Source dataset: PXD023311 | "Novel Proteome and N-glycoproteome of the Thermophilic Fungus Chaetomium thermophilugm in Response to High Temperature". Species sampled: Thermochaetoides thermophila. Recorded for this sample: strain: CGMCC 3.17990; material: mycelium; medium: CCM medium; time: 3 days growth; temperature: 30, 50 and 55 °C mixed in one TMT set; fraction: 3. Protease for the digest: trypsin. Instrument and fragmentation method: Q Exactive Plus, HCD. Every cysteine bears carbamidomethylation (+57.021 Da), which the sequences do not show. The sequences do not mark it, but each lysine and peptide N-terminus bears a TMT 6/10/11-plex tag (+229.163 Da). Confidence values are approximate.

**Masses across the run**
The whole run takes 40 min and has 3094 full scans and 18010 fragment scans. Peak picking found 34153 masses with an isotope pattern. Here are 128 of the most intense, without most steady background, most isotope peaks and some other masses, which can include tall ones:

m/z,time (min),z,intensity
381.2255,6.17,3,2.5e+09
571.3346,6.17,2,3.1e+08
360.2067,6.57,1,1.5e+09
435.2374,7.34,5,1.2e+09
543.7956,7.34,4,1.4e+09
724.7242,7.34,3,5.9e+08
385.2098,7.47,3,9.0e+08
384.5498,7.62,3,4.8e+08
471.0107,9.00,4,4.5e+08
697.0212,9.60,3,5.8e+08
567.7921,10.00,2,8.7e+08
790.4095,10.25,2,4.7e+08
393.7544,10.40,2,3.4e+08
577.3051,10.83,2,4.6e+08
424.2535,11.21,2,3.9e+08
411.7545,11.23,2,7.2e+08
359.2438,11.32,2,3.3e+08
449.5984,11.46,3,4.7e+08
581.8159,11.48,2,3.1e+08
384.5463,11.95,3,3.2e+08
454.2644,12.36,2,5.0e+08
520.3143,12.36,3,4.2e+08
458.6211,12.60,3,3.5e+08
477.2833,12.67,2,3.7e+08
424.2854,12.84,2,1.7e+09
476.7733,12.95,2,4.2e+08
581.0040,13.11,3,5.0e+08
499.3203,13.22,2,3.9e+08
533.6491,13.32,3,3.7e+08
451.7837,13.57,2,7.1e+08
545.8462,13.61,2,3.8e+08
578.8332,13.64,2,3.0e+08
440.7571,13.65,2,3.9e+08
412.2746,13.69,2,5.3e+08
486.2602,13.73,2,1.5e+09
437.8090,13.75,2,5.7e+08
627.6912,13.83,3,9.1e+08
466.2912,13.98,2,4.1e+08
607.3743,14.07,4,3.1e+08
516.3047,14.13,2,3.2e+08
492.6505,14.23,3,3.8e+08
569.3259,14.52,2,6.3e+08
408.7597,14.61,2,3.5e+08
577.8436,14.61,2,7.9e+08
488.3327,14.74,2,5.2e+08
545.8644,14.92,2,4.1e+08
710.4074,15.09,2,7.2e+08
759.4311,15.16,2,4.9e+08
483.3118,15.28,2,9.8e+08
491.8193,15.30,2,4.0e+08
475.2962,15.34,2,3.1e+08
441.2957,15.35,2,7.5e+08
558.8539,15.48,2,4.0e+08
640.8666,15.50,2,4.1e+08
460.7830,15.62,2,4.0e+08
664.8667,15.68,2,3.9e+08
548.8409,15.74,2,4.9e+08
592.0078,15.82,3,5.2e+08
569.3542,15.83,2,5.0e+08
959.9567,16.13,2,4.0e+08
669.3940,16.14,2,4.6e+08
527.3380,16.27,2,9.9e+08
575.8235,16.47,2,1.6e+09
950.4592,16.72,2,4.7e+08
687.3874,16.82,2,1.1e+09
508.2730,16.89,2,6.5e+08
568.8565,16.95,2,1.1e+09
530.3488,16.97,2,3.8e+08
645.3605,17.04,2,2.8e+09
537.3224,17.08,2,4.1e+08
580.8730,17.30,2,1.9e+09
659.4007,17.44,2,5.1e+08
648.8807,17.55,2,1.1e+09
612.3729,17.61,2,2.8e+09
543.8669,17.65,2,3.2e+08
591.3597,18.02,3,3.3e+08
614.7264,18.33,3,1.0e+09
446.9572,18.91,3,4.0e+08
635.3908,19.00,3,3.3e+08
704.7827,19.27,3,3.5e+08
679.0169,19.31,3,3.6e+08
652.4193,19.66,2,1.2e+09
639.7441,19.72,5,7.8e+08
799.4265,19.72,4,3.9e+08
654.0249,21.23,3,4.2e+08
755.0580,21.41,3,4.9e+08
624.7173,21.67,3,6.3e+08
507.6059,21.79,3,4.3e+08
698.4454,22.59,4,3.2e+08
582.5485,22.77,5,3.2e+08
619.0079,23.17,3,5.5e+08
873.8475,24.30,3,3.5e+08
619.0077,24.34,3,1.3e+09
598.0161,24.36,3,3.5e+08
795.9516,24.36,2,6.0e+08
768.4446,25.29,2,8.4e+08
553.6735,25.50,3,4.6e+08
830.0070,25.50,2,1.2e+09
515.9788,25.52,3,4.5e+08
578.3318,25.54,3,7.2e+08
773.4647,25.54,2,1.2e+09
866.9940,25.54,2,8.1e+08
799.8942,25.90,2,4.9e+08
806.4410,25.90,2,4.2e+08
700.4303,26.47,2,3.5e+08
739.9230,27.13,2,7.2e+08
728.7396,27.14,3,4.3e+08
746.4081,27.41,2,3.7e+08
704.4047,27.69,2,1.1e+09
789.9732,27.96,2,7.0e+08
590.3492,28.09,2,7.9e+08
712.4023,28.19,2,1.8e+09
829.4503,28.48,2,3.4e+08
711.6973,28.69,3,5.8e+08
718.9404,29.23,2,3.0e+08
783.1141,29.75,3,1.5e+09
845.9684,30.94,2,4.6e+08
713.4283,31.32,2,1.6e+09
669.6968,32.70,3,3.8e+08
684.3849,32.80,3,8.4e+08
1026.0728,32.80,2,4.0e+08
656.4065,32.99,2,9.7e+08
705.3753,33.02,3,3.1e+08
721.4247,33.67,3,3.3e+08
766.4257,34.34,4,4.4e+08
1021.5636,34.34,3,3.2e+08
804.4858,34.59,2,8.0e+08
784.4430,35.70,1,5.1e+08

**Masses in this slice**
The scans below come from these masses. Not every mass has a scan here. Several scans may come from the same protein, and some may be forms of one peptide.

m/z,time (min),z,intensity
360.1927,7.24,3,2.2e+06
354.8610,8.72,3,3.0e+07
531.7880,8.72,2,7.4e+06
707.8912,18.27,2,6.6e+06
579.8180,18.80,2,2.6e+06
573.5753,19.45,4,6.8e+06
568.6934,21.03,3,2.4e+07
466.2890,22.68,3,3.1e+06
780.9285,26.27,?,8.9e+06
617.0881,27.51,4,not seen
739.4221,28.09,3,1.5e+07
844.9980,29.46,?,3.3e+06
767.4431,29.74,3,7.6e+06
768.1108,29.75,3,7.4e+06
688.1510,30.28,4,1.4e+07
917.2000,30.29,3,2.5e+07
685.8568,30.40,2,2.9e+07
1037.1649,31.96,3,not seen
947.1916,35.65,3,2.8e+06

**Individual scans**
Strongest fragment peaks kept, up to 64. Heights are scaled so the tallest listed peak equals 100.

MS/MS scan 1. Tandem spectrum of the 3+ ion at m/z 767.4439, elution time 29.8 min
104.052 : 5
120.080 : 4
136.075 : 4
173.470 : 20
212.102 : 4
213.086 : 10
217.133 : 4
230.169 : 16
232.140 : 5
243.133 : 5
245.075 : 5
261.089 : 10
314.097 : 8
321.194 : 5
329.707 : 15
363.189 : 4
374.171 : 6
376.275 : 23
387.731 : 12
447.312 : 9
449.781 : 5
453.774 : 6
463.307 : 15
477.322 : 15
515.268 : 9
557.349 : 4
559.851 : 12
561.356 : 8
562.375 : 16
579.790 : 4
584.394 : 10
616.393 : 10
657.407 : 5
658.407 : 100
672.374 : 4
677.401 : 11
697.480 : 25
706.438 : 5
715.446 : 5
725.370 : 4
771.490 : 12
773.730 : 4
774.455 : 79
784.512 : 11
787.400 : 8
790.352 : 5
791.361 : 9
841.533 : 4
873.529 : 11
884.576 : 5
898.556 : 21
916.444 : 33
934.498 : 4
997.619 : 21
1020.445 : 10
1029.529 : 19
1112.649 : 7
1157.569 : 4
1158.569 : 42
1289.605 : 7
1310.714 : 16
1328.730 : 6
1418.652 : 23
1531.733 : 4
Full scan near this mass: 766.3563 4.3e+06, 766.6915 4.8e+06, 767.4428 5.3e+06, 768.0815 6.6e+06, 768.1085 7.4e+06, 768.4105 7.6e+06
What each peak is: 376.28 y1, 463.31 y2, 562.38 y3, 677.40 y4, 774.46 y5, 387.73 y5++, 873.53 y6, 584.39 b3, 697.48 b4, 784.51 b5, 841.53 b6, 898.56 b7, 997.62 b8, 1112.65 b9, 1328.73 b11, 1310.71 b11-H2O, 230.17 cleaved tag
What it could be:
1. LQLISGGVDESVVPDVSK (99%)

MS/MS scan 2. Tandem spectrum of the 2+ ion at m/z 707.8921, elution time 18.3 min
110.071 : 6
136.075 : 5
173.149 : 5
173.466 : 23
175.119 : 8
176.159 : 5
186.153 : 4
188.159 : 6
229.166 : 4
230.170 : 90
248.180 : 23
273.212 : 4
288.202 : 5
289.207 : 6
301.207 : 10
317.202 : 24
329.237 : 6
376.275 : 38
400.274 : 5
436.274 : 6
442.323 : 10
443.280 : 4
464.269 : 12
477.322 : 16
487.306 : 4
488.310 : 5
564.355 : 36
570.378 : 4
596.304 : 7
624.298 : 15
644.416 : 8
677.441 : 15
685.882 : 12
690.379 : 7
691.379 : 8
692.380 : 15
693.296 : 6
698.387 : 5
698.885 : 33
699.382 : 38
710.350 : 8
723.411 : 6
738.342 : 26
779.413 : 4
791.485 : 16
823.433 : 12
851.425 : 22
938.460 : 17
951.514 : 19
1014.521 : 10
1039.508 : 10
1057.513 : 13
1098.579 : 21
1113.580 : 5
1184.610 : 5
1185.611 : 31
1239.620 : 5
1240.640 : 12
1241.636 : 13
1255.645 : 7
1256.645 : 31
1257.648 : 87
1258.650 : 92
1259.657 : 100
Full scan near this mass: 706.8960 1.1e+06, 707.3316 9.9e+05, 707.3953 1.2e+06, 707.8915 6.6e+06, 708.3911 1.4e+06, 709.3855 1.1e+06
What each peak is: 376.28 y1, 477.32 y2, 564.36 y3, 677.44 y4, 791.49 y5, 951.51 y6, 1098.58 y7, 317.20 b1, 464.27 b2, 624.30 b3, 738.34 b4, 851.43 b5, 938.46 b6, 1039.51 b7, 289.21 a1, 436.27 a2, 596.30 a3, 710.35 a4, 823.43 a5, 698.89 p-H2O++, 699.38 p-NH3++, 230.17 cleaved tag
What it could be:
1. SFCNLSTK (99%)

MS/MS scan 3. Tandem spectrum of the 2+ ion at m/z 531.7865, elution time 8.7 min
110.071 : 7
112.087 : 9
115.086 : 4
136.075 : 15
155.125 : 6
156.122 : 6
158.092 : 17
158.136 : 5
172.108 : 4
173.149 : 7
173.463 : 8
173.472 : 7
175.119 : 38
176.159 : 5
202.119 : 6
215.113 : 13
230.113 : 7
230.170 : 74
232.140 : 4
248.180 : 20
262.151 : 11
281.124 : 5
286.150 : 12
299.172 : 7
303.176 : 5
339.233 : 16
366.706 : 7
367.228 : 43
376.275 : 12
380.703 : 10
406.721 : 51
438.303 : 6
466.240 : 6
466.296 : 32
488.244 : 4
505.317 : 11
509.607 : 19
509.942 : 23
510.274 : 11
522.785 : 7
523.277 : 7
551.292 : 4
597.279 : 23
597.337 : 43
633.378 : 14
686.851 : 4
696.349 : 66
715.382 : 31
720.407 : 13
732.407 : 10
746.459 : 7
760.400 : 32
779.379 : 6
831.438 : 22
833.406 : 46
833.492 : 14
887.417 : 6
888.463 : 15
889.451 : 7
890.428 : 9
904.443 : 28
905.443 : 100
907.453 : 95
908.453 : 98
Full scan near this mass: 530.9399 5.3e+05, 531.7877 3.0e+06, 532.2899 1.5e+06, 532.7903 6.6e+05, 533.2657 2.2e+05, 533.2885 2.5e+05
What each peak is: 175.12 y1, 232.14 y2, 303.18 y3, 466.24 y4, 597.28 y5, 696.35 y6, 367.23 b1, 466.30 b2, 597.34 b3, 760.40 b4, 380.70 b4++, 831.44 b5, 888.46 b6, 158.09 y1-NH3, 215.11 y2-NH3, 286.15 y3-NH3, 339.23 a1, 438.30 a2, 732.41 a4, 522.79 p-H2O++, 523.28 p-NH3++, 110.07 H immonium, 112.09 R-NH3 immonium, 136.08 Y immonium, 230.17 cleaved tag
What it could be:
1. HVMYAGR (99%)

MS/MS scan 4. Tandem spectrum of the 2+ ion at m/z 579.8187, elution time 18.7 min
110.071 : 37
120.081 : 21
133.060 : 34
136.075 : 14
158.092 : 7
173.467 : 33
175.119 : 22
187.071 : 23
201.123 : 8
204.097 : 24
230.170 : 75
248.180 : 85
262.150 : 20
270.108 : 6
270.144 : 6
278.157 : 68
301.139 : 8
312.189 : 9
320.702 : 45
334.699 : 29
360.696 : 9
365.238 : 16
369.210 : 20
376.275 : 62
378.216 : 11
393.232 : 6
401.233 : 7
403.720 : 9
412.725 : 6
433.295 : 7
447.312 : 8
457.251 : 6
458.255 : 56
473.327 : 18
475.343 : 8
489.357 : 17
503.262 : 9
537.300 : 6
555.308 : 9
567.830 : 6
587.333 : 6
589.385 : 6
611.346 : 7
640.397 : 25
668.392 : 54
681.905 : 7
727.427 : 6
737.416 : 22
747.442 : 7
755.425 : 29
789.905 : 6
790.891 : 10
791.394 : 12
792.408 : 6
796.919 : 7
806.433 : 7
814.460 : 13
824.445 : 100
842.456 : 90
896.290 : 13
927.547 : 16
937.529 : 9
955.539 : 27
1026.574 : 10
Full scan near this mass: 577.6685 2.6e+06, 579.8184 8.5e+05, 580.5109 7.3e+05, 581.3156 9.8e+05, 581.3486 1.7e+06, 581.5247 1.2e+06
What each peak is: 133.06 y1, 204.10 y2, 401.23 b2, 458.26 b3, 555.31 b4, 668.39 b5, 755.43 b6, 842.46 b7, 955.54 b8, 1026.57 b9, 187.07 y2-NH3, 537.30 b4-H2O, 737.42 b6-H2O, 824.45 b7-H2O, 937.53 b8-H2O, 640.40 a5, 727.43 a6, 814.46 a7, 927.55 a8, 230.17 cleaved tag
What it could be:
1. GNGPISSLAN (99%)

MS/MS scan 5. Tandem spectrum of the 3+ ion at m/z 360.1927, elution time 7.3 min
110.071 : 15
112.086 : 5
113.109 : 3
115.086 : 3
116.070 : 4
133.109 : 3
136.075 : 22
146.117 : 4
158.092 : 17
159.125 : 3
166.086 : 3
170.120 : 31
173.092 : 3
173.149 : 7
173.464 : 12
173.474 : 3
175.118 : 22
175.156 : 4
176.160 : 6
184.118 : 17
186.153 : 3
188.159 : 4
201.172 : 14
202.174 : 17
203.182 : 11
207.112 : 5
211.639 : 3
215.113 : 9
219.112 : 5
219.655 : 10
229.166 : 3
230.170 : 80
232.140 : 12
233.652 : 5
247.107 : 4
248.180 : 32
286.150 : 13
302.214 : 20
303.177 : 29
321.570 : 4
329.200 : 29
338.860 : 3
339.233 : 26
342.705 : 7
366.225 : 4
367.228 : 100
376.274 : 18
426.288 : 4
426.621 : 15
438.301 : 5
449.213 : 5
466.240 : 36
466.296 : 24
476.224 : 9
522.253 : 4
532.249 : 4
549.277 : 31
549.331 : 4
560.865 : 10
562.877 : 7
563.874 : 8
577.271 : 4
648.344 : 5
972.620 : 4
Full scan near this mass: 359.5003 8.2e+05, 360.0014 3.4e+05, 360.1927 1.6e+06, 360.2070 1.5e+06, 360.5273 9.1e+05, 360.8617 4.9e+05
Relative to scan 3, the neutral mass is about 16.00 Da heavier. Recurring here: scan 3's b1, b2, y1, y2, y3 and y4.
What each peak is: 175.12 y1, 232.14 y2, 303.18 y3, 466.24 y4, 367.23 b1, 184.12 b1++, 466.30 b2, 233.65 b2++, 158.09 y1-NH3, 215.11 y2-NH3, 286.15 y3-NH3, 449.21 y4-NH3, 549.28 y5-CH4SO, 648.34 y6-CH4SO, 549.33 b3-CH4SO, 339.23 a1, 438.30 a2, 338.86 p-CH4SO+++, 110.07 H immonium, 112.09 R-NH3 immonium, 136.08 Y immonium, 230.17 cleaved tag
What it could be:
1. HVM[Oxidation]YAGR (99%)

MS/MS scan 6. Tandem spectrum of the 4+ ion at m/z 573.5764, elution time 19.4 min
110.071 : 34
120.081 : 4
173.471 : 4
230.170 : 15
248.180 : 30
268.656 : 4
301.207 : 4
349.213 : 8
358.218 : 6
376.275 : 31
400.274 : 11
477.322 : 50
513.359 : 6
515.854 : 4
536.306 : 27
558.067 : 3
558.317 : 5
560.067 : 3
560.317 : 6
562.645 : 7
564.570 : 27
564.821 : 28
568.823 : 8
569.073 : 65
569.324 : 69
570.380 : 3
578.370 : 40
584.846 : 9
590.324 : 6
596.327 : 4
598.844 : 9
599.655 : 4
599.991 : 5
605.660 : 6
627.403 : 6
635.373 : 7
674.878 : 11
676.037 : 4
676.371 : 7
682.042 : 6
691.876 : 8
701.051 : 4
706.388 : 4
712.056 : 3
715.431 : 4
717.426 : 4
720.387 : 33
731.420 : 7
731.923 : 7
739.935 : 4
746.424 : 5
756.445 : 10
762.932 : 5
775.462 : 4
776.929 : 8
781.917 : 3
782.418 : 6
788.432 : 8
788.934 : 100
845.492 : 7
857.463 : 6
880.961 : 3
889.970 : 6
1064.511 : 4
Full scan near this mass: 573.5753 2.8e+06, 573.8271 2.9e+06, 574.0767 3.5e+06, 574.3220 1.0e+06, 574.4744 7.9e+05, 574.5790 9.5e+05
What each peak is: -
What it could be: no reliable match

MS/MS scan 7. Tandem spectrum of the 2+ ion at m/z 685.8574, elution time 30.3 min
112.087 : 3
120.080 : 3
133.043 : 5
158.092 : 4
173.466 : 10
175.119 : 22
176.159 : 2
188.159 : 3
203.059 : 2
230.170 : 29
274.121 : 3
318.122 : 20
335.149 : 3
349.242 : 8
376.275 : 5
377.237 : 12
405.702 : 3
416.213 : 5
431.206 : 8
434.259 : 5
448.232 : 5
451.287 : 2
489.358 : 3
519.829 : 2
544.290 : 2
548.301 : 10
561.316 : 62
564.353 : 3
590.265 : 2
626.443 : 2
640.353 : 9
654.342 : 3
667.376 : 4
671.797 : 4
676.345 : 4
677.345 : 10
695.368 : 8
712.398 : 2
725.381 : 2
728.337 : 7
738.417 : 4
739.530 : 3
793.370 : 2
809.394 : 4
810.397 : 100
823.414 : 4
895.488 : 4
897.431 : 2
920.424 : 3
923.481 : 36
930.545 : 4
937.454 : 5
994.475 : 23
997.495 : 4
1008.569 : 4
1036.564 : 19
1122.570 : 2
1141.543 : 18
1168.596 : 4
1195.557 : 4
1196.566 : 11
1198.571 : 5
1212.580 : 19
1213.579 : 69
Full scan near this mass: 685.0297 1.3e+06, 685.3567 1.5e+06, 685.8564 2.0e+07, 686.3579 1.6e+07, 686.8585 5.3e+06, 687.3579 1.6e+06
What each peak is: 175.12 y1, 335.15 y2, 448.23 y3, 561.32 y4, 676.35 y5, 823.41 y6, 937.45 y7, 994.48 y8, 377.24 b1, 434.26 b2, 548.30 b3, 695.37 b4, 810.40 b5, 923.48 b6, 1036.56 b7, 158.09 y1-NH3, 318.12 y2-NH3, 431.21 y3-NH3, 544.29 y4-NH3, 920.42 y7-NH3, 793.37 b5-NH3, 349.24 a1, 667.38 a4, 895.49 a6, 1008.57 a7, 677.35 p-NH3++, 274.12 internal LC, 112.09 R-NH3 immonium, 120.08 F immonium, 133.04 C(cam) immonium, 230.17 cleaved tag
What it could be:
1. FGNFDILCR (99%)

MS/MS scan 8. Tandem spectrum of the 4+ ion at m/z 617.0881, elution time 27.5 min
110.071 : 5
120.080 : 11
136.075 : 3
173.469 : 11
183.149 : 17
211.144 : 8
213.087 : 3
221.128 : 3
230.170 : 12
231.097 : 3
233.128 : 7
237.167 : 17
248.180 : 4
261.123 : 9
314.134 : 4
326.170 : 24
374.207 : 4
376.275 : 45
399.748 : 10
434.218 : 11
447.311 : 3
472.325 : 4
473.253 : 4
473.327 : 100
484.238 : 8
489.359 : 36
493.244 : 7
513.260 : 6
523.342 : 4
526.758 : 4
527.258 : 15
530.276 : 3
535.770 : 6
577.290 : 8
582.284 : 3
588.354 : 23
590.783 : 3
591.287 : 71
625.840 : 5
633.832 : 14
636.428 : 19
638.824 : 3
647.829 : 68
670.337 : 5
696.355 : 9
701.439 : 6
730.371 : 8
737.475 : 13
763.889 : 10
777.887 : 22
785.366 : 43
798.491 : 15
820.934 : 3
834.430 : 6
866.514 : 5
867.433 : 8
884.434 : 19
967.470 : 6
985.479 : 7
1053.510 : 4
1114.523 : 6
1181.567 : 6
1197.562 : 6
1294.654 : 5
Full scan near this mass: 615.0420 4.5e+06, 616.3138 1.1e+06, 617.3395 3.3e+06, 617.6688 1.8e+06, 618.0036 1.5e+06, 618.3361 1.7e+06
What each peak is: 376.28 y1, 473.33 y2, 237.17 y2++, 588.35 y3, 701.44 y4, 798.49 y5, 399.75 y5++, 730.37 b4, 867.43 b5, 434.22 b5++, 1053.51 b6, 527.26 b6++, 1181.57 b7, 591.29 b7++, 1294.65 b8, 647.83 b8++, 696.36 b9++, 777.89 b10++, 834.43 b11++, 582.28 b7-H2O++, 638.82 b8-H2O++, 183.15 internal IP-CO, 211.14 internal IP, 213.09 internal DP, 233.13 internal PY-CO, 261.12 internal PY, 326.17 internal PLD, 374.21 internal IPY, 110.07 H immonium, 136.08 Y immonium, 230.17 cleaved tag
What it could be:
1. AYHEHWQIPYLPLDPK (99%)

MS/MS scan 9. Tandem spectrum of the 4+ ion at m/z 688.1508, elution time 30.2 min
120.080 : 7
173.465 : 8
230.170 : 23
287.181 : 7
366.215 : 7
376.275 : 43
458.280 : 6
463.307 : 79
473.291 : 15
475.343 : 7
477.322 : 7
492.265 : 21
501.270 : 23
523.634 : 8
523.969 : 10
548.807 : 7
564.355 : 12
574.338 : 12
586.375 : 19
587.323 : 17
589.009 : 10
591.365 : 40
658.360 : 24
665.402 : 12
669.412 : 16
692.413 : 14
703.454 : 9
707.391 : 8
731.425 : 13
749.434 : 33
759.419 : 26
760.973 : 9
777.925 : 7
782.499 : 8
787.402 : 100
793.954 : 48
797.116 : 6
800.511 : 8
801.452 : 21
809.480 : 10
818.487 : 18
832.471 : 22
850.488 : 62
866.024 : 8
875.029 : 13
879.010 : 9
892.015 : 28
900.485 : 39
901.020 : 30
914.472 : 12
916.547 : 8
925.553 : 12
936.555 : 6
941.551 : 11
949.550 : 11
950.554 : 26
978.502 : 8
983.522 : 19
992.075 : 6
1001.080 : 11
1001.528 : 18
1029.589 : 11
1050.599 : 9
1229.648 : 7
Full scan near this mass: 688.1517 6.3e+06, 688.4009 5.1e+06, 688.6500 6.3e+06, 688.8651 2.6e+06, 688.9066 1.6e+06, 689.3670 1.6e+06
What each peak is: 376.28 y1, 463.31 y2, 591.37 y3, 692.41 y4, 749.43 y5, 850.49 y6, 949.55 y7, 1050.60 y8, 760.97 y10++, 818.49 y11++, 875.03 y12++, 925.55 y13++, 458.28 b2, 587.32 b3, 658.36 b4, 787.40 b5, 900.49 b6, 1001.53 b7, 1229.65 b9, 793.95 b10++, 901.02 b12++, 950.55 b13++, 1001.08 b14++, 1029.59 b15++, 574.34 y3-NH3, 287.18 y3-H2O++, 731.43 y5-H2O, 366.22 y5-H2O++, 832.47 y6-H2O, 809.48 y11-H2O++, 866.02 y12-H2O++, 916.55 y13-H2O++, 983.52 b7-H2O, 892.02 b12-H2O++, 941.55 b13-H2O++, 992.08 b14-H2O++, 473.29 internal DK, 586.38 internal LDK, 230.17 cleaved tag
What it could be:
1. LDEAELTLDKITVTGTQSK (99%)

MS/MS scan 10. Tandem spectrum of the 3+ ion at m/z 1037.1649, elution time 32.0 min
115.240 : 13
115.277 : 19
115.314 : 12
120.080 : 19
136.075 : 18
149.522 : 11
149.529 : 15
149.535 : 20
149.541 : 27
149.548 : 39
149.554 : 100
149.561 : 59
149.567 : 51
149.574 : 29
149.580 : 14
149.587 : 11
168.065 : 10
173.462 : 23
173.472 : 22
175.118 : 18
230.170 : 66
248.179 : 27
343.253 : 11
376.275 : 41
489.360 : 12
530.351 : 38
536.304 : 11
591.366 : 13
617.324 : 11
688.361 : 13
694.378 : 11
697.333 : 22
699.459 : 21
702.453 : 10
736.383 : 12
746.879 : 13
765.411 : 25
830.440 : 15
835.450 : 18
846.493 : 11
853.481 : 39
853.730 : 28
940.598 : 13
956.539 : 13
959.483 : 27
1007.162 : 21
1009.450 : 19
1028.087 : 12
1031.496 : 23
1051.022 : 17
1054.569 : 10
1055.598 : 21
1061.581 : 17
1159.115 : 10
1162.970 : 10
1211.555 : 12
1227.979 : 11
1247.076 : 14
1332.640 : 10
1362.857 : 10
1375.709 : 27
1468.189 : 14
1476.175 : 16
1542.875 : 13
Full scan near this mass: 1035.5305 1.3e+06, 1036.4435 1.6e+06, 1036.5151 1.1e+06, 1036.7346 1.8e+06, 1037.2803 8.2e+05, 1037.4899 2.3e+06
What each peak is: 175.12 y1, 1009.45 y9, 697.33 y12++, 1211.56 y23++, 1247.08 y24++, 617.32 b4, 688.36 b5, 830.44 b7, 959.48 b8, 1051.02 b19++, 1468.19 b27++, 1054.57 b9-H2O, 1031.50 p-NH3+++, 120.08 F immonium, 230.17 cleaved tag
What it could be:
1. GCAVAAAELAQMAGADRVEGCLFGNGER (90%)

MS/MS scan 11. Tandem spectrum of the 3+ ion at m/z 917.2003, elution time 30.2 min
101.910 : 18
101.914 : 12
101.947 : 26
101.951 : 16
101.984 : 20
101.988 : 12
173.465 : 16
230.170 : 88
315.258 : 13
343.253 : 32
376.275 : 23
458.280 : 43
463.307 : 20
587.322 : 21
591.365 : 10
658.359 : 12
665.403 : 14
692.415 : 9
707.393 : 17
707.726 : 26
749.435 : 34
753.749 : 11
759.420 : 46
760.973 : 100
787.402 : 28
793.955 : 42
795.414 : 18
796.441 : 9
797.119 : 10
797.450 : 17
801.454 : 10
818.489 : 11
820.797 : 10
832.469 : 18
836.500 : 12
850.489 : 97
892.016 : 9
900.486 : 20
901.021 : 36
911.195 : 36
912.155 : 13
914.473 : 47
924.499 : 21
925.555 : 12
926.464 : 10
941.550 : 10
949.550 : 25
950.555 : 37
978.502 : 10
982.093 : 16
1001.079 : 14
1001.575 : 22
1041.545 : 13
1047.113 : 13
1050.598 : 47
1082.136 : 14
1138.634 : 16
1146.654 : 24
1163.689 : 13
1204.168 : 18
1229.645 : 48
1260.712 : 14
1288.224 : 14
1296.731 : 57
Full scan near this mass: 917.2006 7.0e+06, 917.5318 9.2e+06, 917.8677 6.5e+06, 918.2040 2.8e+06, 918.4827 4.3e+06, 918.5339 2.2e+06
The same neutral mass as scan 9, in a different charge state and at about the same time. Recurring here: scan 9's y4, y5, y6, y7, y8, y10++, y11++ and y13++.
What each peak is: 376.28 y1, 463.31 y2, 591.37 y3, 692.42 y4, 749.44 y5, 850.49 y6, 949.55 y7, 1050.60 y8, 1163.69 y9, 760.97 y10++, 818.49 y11++, 925.56 y13++, 982.09 y14++, 1082.14 y16++, 1146.65 y17++, 1204.17 y18++, 343.25 b1, 458.28 b2, 587.32 b3, 658.36 b4, 787.40 b5, 900.49 b6, 1229.65 b9, 793.96 b10++, 901.02 b12++, 950.56 b13++, 1001.08 b14++, 832.47 y6-H2O, 892.02 b12-H2O++, 941.55 b13-H2O++, 315.26 a1, 911.20 p-H2O+++, 230.17 cleaved tag, 1001.58 b14++ M+1
What it could be:
1. LDEAELTLDKITVTGTQSK (99%)

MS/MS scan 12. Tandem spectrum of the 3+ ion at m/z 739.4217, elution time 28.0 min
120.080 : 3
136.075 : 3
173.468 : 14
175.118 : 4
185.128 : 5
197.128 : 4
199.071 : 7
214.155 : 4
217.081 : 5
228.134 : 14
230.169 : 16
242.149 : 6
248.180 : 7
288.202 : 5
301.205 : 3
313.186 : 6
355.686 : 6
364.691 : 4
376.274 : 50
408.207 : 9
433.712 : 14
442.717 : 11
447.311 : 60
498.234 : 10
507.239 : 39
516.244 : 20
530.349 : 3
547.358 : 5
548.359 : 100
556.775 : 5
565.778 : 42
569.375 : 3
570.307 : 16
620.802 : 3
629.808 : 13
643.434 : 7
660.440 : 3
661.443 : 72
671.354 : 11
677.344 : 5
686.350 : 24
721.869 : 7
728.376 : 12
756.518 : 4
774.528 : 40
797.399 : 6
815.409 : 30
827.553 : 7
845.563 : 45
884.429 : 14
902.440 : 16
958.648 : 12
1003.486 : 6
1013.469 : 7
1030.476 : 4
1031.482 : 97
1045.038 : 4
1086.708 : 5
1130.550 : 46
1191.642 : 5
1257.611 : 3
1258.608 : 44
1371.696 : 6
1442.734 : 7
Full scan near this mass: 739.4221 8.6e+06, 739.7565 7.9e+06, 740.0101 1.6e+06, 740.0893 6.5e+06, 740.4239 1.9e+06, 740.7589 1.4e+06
What each peak is: 376.27 y1, 447.31 y2, 548.36 y3, 661.44 y4, 774.53 y5, 845.56 y6, 958.65 y7, 1086.71 y8, 301.21 b1, 570.31 b4, 671.35 b5, 728.38 b6, 815.41 b7, 902.44 b8, 1031.48 b9, 1130.55 b10, 1258.61 b11, 1371.70 b12, 1442.73 b13, 530.35 y3-H2O, 643.43 y4-H2O, 756.52 y5-H2O, 827.55 y6-H2O, 797.40 b7-H2O, 884.43 b8-H2O, 1013.47 b9-H2O, 1003.49 a9, 185.13 internal IA, 199.07 internal DT-H2O, 214.16 internal QI-CO, 217.08 internal DT, 228.13 internal VQ, 242.15 internal QI, 313.19 internal QIA, 230.17 cleaved tag
What it could be:
1. AGPDTGSSEVQIAILTAK (99%)

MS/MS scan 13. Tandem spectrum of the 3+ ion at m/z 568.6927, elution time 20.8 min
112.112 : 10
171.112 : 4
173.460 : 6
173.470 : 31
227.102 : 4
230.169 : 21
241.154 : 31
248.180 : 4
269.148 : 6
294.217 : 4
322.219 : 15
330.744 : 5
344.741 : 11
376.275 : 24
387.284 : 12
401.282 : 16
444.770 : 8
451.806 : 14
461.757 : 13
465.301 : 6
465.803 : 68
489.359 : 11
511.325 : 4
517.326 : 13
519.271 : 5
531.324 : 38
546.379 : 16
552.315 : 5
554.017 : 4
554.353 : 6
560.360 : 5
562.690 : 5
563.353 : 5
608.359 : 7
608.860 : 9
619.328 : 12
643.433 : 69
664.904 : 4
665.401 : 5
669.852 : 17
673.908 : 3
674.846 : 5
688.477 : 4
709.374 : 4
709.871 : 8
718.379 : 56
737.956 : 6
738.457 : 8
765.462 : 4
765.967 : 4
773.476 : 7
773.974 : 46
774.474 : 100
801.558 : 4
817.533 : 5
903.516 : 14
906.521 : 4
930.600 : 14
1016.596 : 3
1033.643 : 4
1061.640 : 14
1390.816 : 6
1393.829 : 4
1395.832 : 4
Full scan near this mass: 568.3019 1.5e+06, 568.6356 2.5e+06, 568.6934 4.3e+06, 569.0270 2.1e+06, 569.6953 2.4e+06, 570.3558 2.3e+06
What each peak is: 376.28 y1, 489.36 y2, 546.38 y3, 643.43 y4, 322.22 y4++, 774.47 y5, 903.52 y6, 1016.60 y7, 294.22 b1++, 688.48 b2, 344.74 b2++, 801.56 b3, 401.28 b3++, 930.60 b4, 465.80 b4++, 1061.64 b5, 531.32 b5++, 608.36 b7++, 664.90 b8++, 1033.64 a5, 562.69 p-H2O+++, 171.11 internal GL, 230.17 cleaved tag, 608.86 b7++ M+1, 665.40 b8++ M+1
What it could be:
1. KTIEMPGLK (99%)

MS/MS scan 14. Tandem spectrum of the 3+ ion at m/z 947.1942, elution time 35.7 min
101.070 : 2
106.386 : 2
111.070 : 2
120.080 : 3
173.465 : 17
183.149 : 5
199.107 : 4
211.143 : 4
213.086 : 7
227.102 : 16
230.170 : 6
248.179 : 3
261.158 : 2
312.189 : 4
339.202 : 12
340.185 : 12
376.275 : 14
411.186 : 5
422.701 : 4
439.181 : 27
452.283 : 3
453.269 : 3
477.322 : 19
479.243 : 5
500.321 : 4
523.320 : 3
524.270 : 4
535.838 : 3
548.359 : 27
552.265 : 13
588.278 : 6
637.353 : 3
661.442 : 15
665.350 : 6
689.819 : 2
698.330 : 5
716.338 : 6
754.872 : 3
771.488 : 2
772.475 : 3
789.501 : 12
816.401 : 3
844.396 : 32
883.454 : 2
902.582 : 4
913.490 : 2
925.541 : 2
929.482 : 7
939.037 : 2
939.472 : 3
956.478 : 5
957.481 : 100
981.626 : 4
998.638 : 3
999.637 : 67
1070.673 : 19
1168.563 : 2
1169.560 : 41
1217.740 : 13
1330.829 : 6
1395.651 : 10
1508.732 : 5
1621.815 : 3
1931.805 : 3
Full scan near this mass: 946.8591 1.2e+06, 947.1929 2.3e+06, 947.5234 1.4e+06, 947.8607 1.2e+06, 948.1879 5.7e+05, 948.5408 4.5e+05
What each peak is: 376.28 y1, 477.32 y2, 548.36 y3, 661.44 y4, 789.50 y5, 902.58 y6, 999.64 y7, 500.32 y7++, 1070.67 y8, 535.84 y8++, 1217.74 y9, 1330.83 y10, 588.28 b3, 716.34 b4, 844.40 b5, 957.48 b6, 1169.56 b8, 1395.65 b10, 1508.73 b11, 1621.82 b12, 771.49 y5-H2O, 772.48 y5-NH3, 981.63 y7-H2O, 698.33 b4-H2O, 939.47 b6-H2O, 816.40 a5, 929.48 a6, 183.15 internal LP-CO, 199.11 internal PE-CO, 211.14 internal LP, 213.09 internal PD, 227.10 internal PE, 261.16 internal LF, 339.20 internal QLP, 340.19 internal PEI, 439.18 internal PDPE, 452.28 internal PLQL, 453.27 internal PEIL, 523.32 internal PLQLA, 552.27 internal PDPEI, 665.35 internal PDPEIL, 101.07 Q immonium, 120.08 F immonium, 230.17 cleaved tag
What it could be:
1. ENDQQLPDPEILFAPLQLATK as its M+1 isotope (99%)

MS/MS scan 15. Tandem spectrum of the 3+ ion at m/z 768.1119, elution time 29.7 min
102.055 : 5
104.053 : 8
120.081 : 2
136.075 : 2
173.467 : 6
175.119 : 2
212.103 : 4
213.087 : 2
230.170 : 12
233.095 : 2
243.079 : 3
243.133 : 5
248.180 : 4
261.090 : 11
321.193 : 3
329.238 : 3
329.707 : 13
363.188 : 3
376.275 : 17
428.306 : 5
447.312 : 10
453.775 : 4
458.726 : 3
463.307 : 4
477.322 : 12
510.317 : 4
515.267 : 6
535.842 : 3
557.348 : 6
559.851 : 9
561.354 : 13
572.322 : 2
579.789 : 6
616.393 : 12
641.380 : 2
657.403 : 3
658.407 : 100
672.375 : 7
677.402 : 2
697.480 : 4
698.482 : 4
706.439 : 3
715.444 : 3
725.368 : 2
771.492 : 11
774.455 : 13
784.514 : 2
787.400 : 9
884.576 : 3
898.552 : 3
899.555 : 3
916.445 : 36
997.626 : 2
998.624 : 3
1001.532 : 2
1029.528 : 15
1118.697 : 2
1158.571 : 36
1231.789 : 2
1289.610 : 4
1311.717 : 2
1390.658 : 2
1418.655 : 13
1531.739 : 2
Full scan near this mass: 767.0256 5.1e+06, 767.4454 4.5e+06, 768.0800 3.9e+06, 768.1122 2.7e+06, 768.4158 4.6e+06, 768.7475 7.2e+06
What each peak is: 376.28 y1, 463.31 y2, 677.40 y4, 774.46 y5, 697.48 b4, 784.51 b5, 898.55 b7, 997.63 b8, 102.06 E immonium, 230.17 cleaved tag, 698.48 b4 M+1, 899.56 b7 M+1, 998.62 b8 M+1
What it could be:
1. LQLISGGVDESVVPDVSK as its M+2 isotope (85%)

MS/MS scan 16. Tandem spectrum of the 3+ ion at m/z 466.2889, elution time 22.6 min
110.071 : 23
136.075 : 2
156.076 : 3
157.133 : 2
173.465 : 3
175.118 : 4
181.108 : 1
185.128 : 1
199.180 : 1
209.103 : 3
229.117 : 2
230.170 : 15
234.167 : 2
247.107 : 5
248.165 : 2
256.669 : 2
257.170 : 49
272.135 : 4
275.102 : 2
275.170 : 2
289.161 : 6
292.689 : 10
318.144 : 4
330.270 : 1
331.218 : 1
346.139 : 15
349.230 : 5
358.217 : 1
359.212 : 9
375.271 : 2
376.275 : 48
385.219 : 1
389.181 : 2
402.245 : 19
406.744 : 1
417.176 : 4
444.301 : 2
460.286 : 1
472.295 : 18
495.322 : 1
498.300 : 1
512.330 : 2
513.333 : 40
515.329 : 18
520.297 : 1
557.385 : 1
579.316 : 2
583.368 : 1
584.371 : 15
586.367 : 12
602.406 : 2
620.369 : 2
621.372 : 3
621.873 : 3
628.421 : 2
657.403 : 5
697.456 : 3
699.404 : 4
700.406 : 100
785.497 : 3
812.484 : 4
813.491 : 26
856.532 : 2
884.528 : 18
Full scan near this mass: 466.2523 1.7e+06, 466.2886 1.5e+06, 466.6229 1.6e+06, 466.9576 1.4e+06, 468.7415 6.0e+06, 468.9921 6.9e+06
What each peak is: 376.28 y1, 513.33 y2, 257.17 y2++, 584.37 y3, 292.69 y3++, 697.46 y4, 349.23 y4++, 812.48 y5, 406.74 y5++, 359.21 b1, 472.30 b2, 700.41 b4, 813.49 b5, 884.53 b6, 495.32 y2-H2O, 331.22 a1, 444.30 a2, 557.39 a3, 785.50 a5, 856.53 a6, 460.29 p-H2O+++, 157.13 internal LA-CO, 181.11 internal AH-CO, 185.13 internal LA, 209.10 internal AH, 229.12 internal LD, 110.07 H immonium, 230.17 cleaved tag
What it could be:
1. ELLDLAHK (99%)

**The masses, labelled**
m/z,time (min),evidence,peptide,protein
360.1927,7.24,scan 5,HVM[Oxidation]YAGR,"2-oxoglutarate dehydrogenase, mitochondrial (G0RZ09)"
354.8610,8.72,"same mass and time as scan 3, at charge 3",HVMYAGR,"2-oxoglutarate dehydrogenase, mitochondrial (G0RZ09)"
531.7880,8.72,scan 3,HVMYAGR,"2-oxoglutarate dehydrogenase, mitochondrial (G0RZ09)"
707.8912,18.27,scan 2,SFCNLSTK,SEC7 domain-containing protein (G0S4X5)
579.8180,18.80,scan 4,GNGPISSLAN,2-isopropylmalate synthase (G0S142)
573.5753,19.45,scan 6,unassigned,-
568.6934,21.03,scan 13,KTIEMPGLK,Uncharacterized protein (G0RZP6)
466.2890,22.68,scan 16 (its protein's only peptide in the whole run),ELLDLAHK,Mmc1 C-terminal domain-containing protein (G0SG69) (rests on one peptide)
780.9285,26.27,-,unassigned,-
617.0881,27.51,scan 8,AYHEHWQIPYLPLDPK,2-isopropylmalate synthase (G0S142)
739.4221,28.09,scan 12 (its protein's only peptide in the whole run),AGPDTGSSEVQIAILTAK,Ribosomal protein S15-like protein (G0RYF8) (rests on one peptide)
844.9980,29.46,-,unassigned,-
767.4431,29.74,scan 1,LQLISGGVDESVVPDVSK,SEC7 domain-containing protein (G0S4X5)
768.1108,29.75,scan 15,LQLISGGVDESVVPDVSK as its M+2 isotope,SEC7 domain-containing protein (G0S4X5)
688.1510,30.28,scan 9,LDEAELTLDKITVTGTQSK,Uncharacterized protein (G0RZP6)
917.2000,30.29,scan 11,LDEAELTLDKITVTGTQSK,Uncharacterized protein (G0RZP6)
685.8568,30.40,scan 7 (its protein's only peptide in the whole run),FGNFDILCR,Export control protein CHS7-like protein (G0RZF8) (rests on one peptide)
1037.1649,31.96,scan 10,GCAVAAAELAQMAGADRVEGCLFGNGER,2-isopropylmalate synthase (G0S142)
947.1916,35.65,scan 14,ENDQQLPDPEILFAPLQLATK as its M+1 isotope,SEC7 domain-containing protein (G0S4X5)

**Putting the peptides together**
- Scans 1, 2, 14 and 15: 3 peptides of SEC7 domain-containing protein (CTHT_0032010, G0S4X5, Chaetomium thermophilum). These scans cover residues 37-57, 314-321 and 1002-1019 of its 1861 residues.
- Scans 4, 8 and 10: 3 peptides of 2-isopropylmalate synthase (CTHT_0012270, G0S142, Chaetomium thermophilum). These scans cover residues 256-283, 361-376 and 503-512 of its 614 residues.
- Scans 9, 11 and 13: 2 peptides of Uncharacterized protein (CTHT_0003710, G0RZP6, Chaetomium thermophilum). These scans cover residues 64-82 and 188-196 of its 344 residues.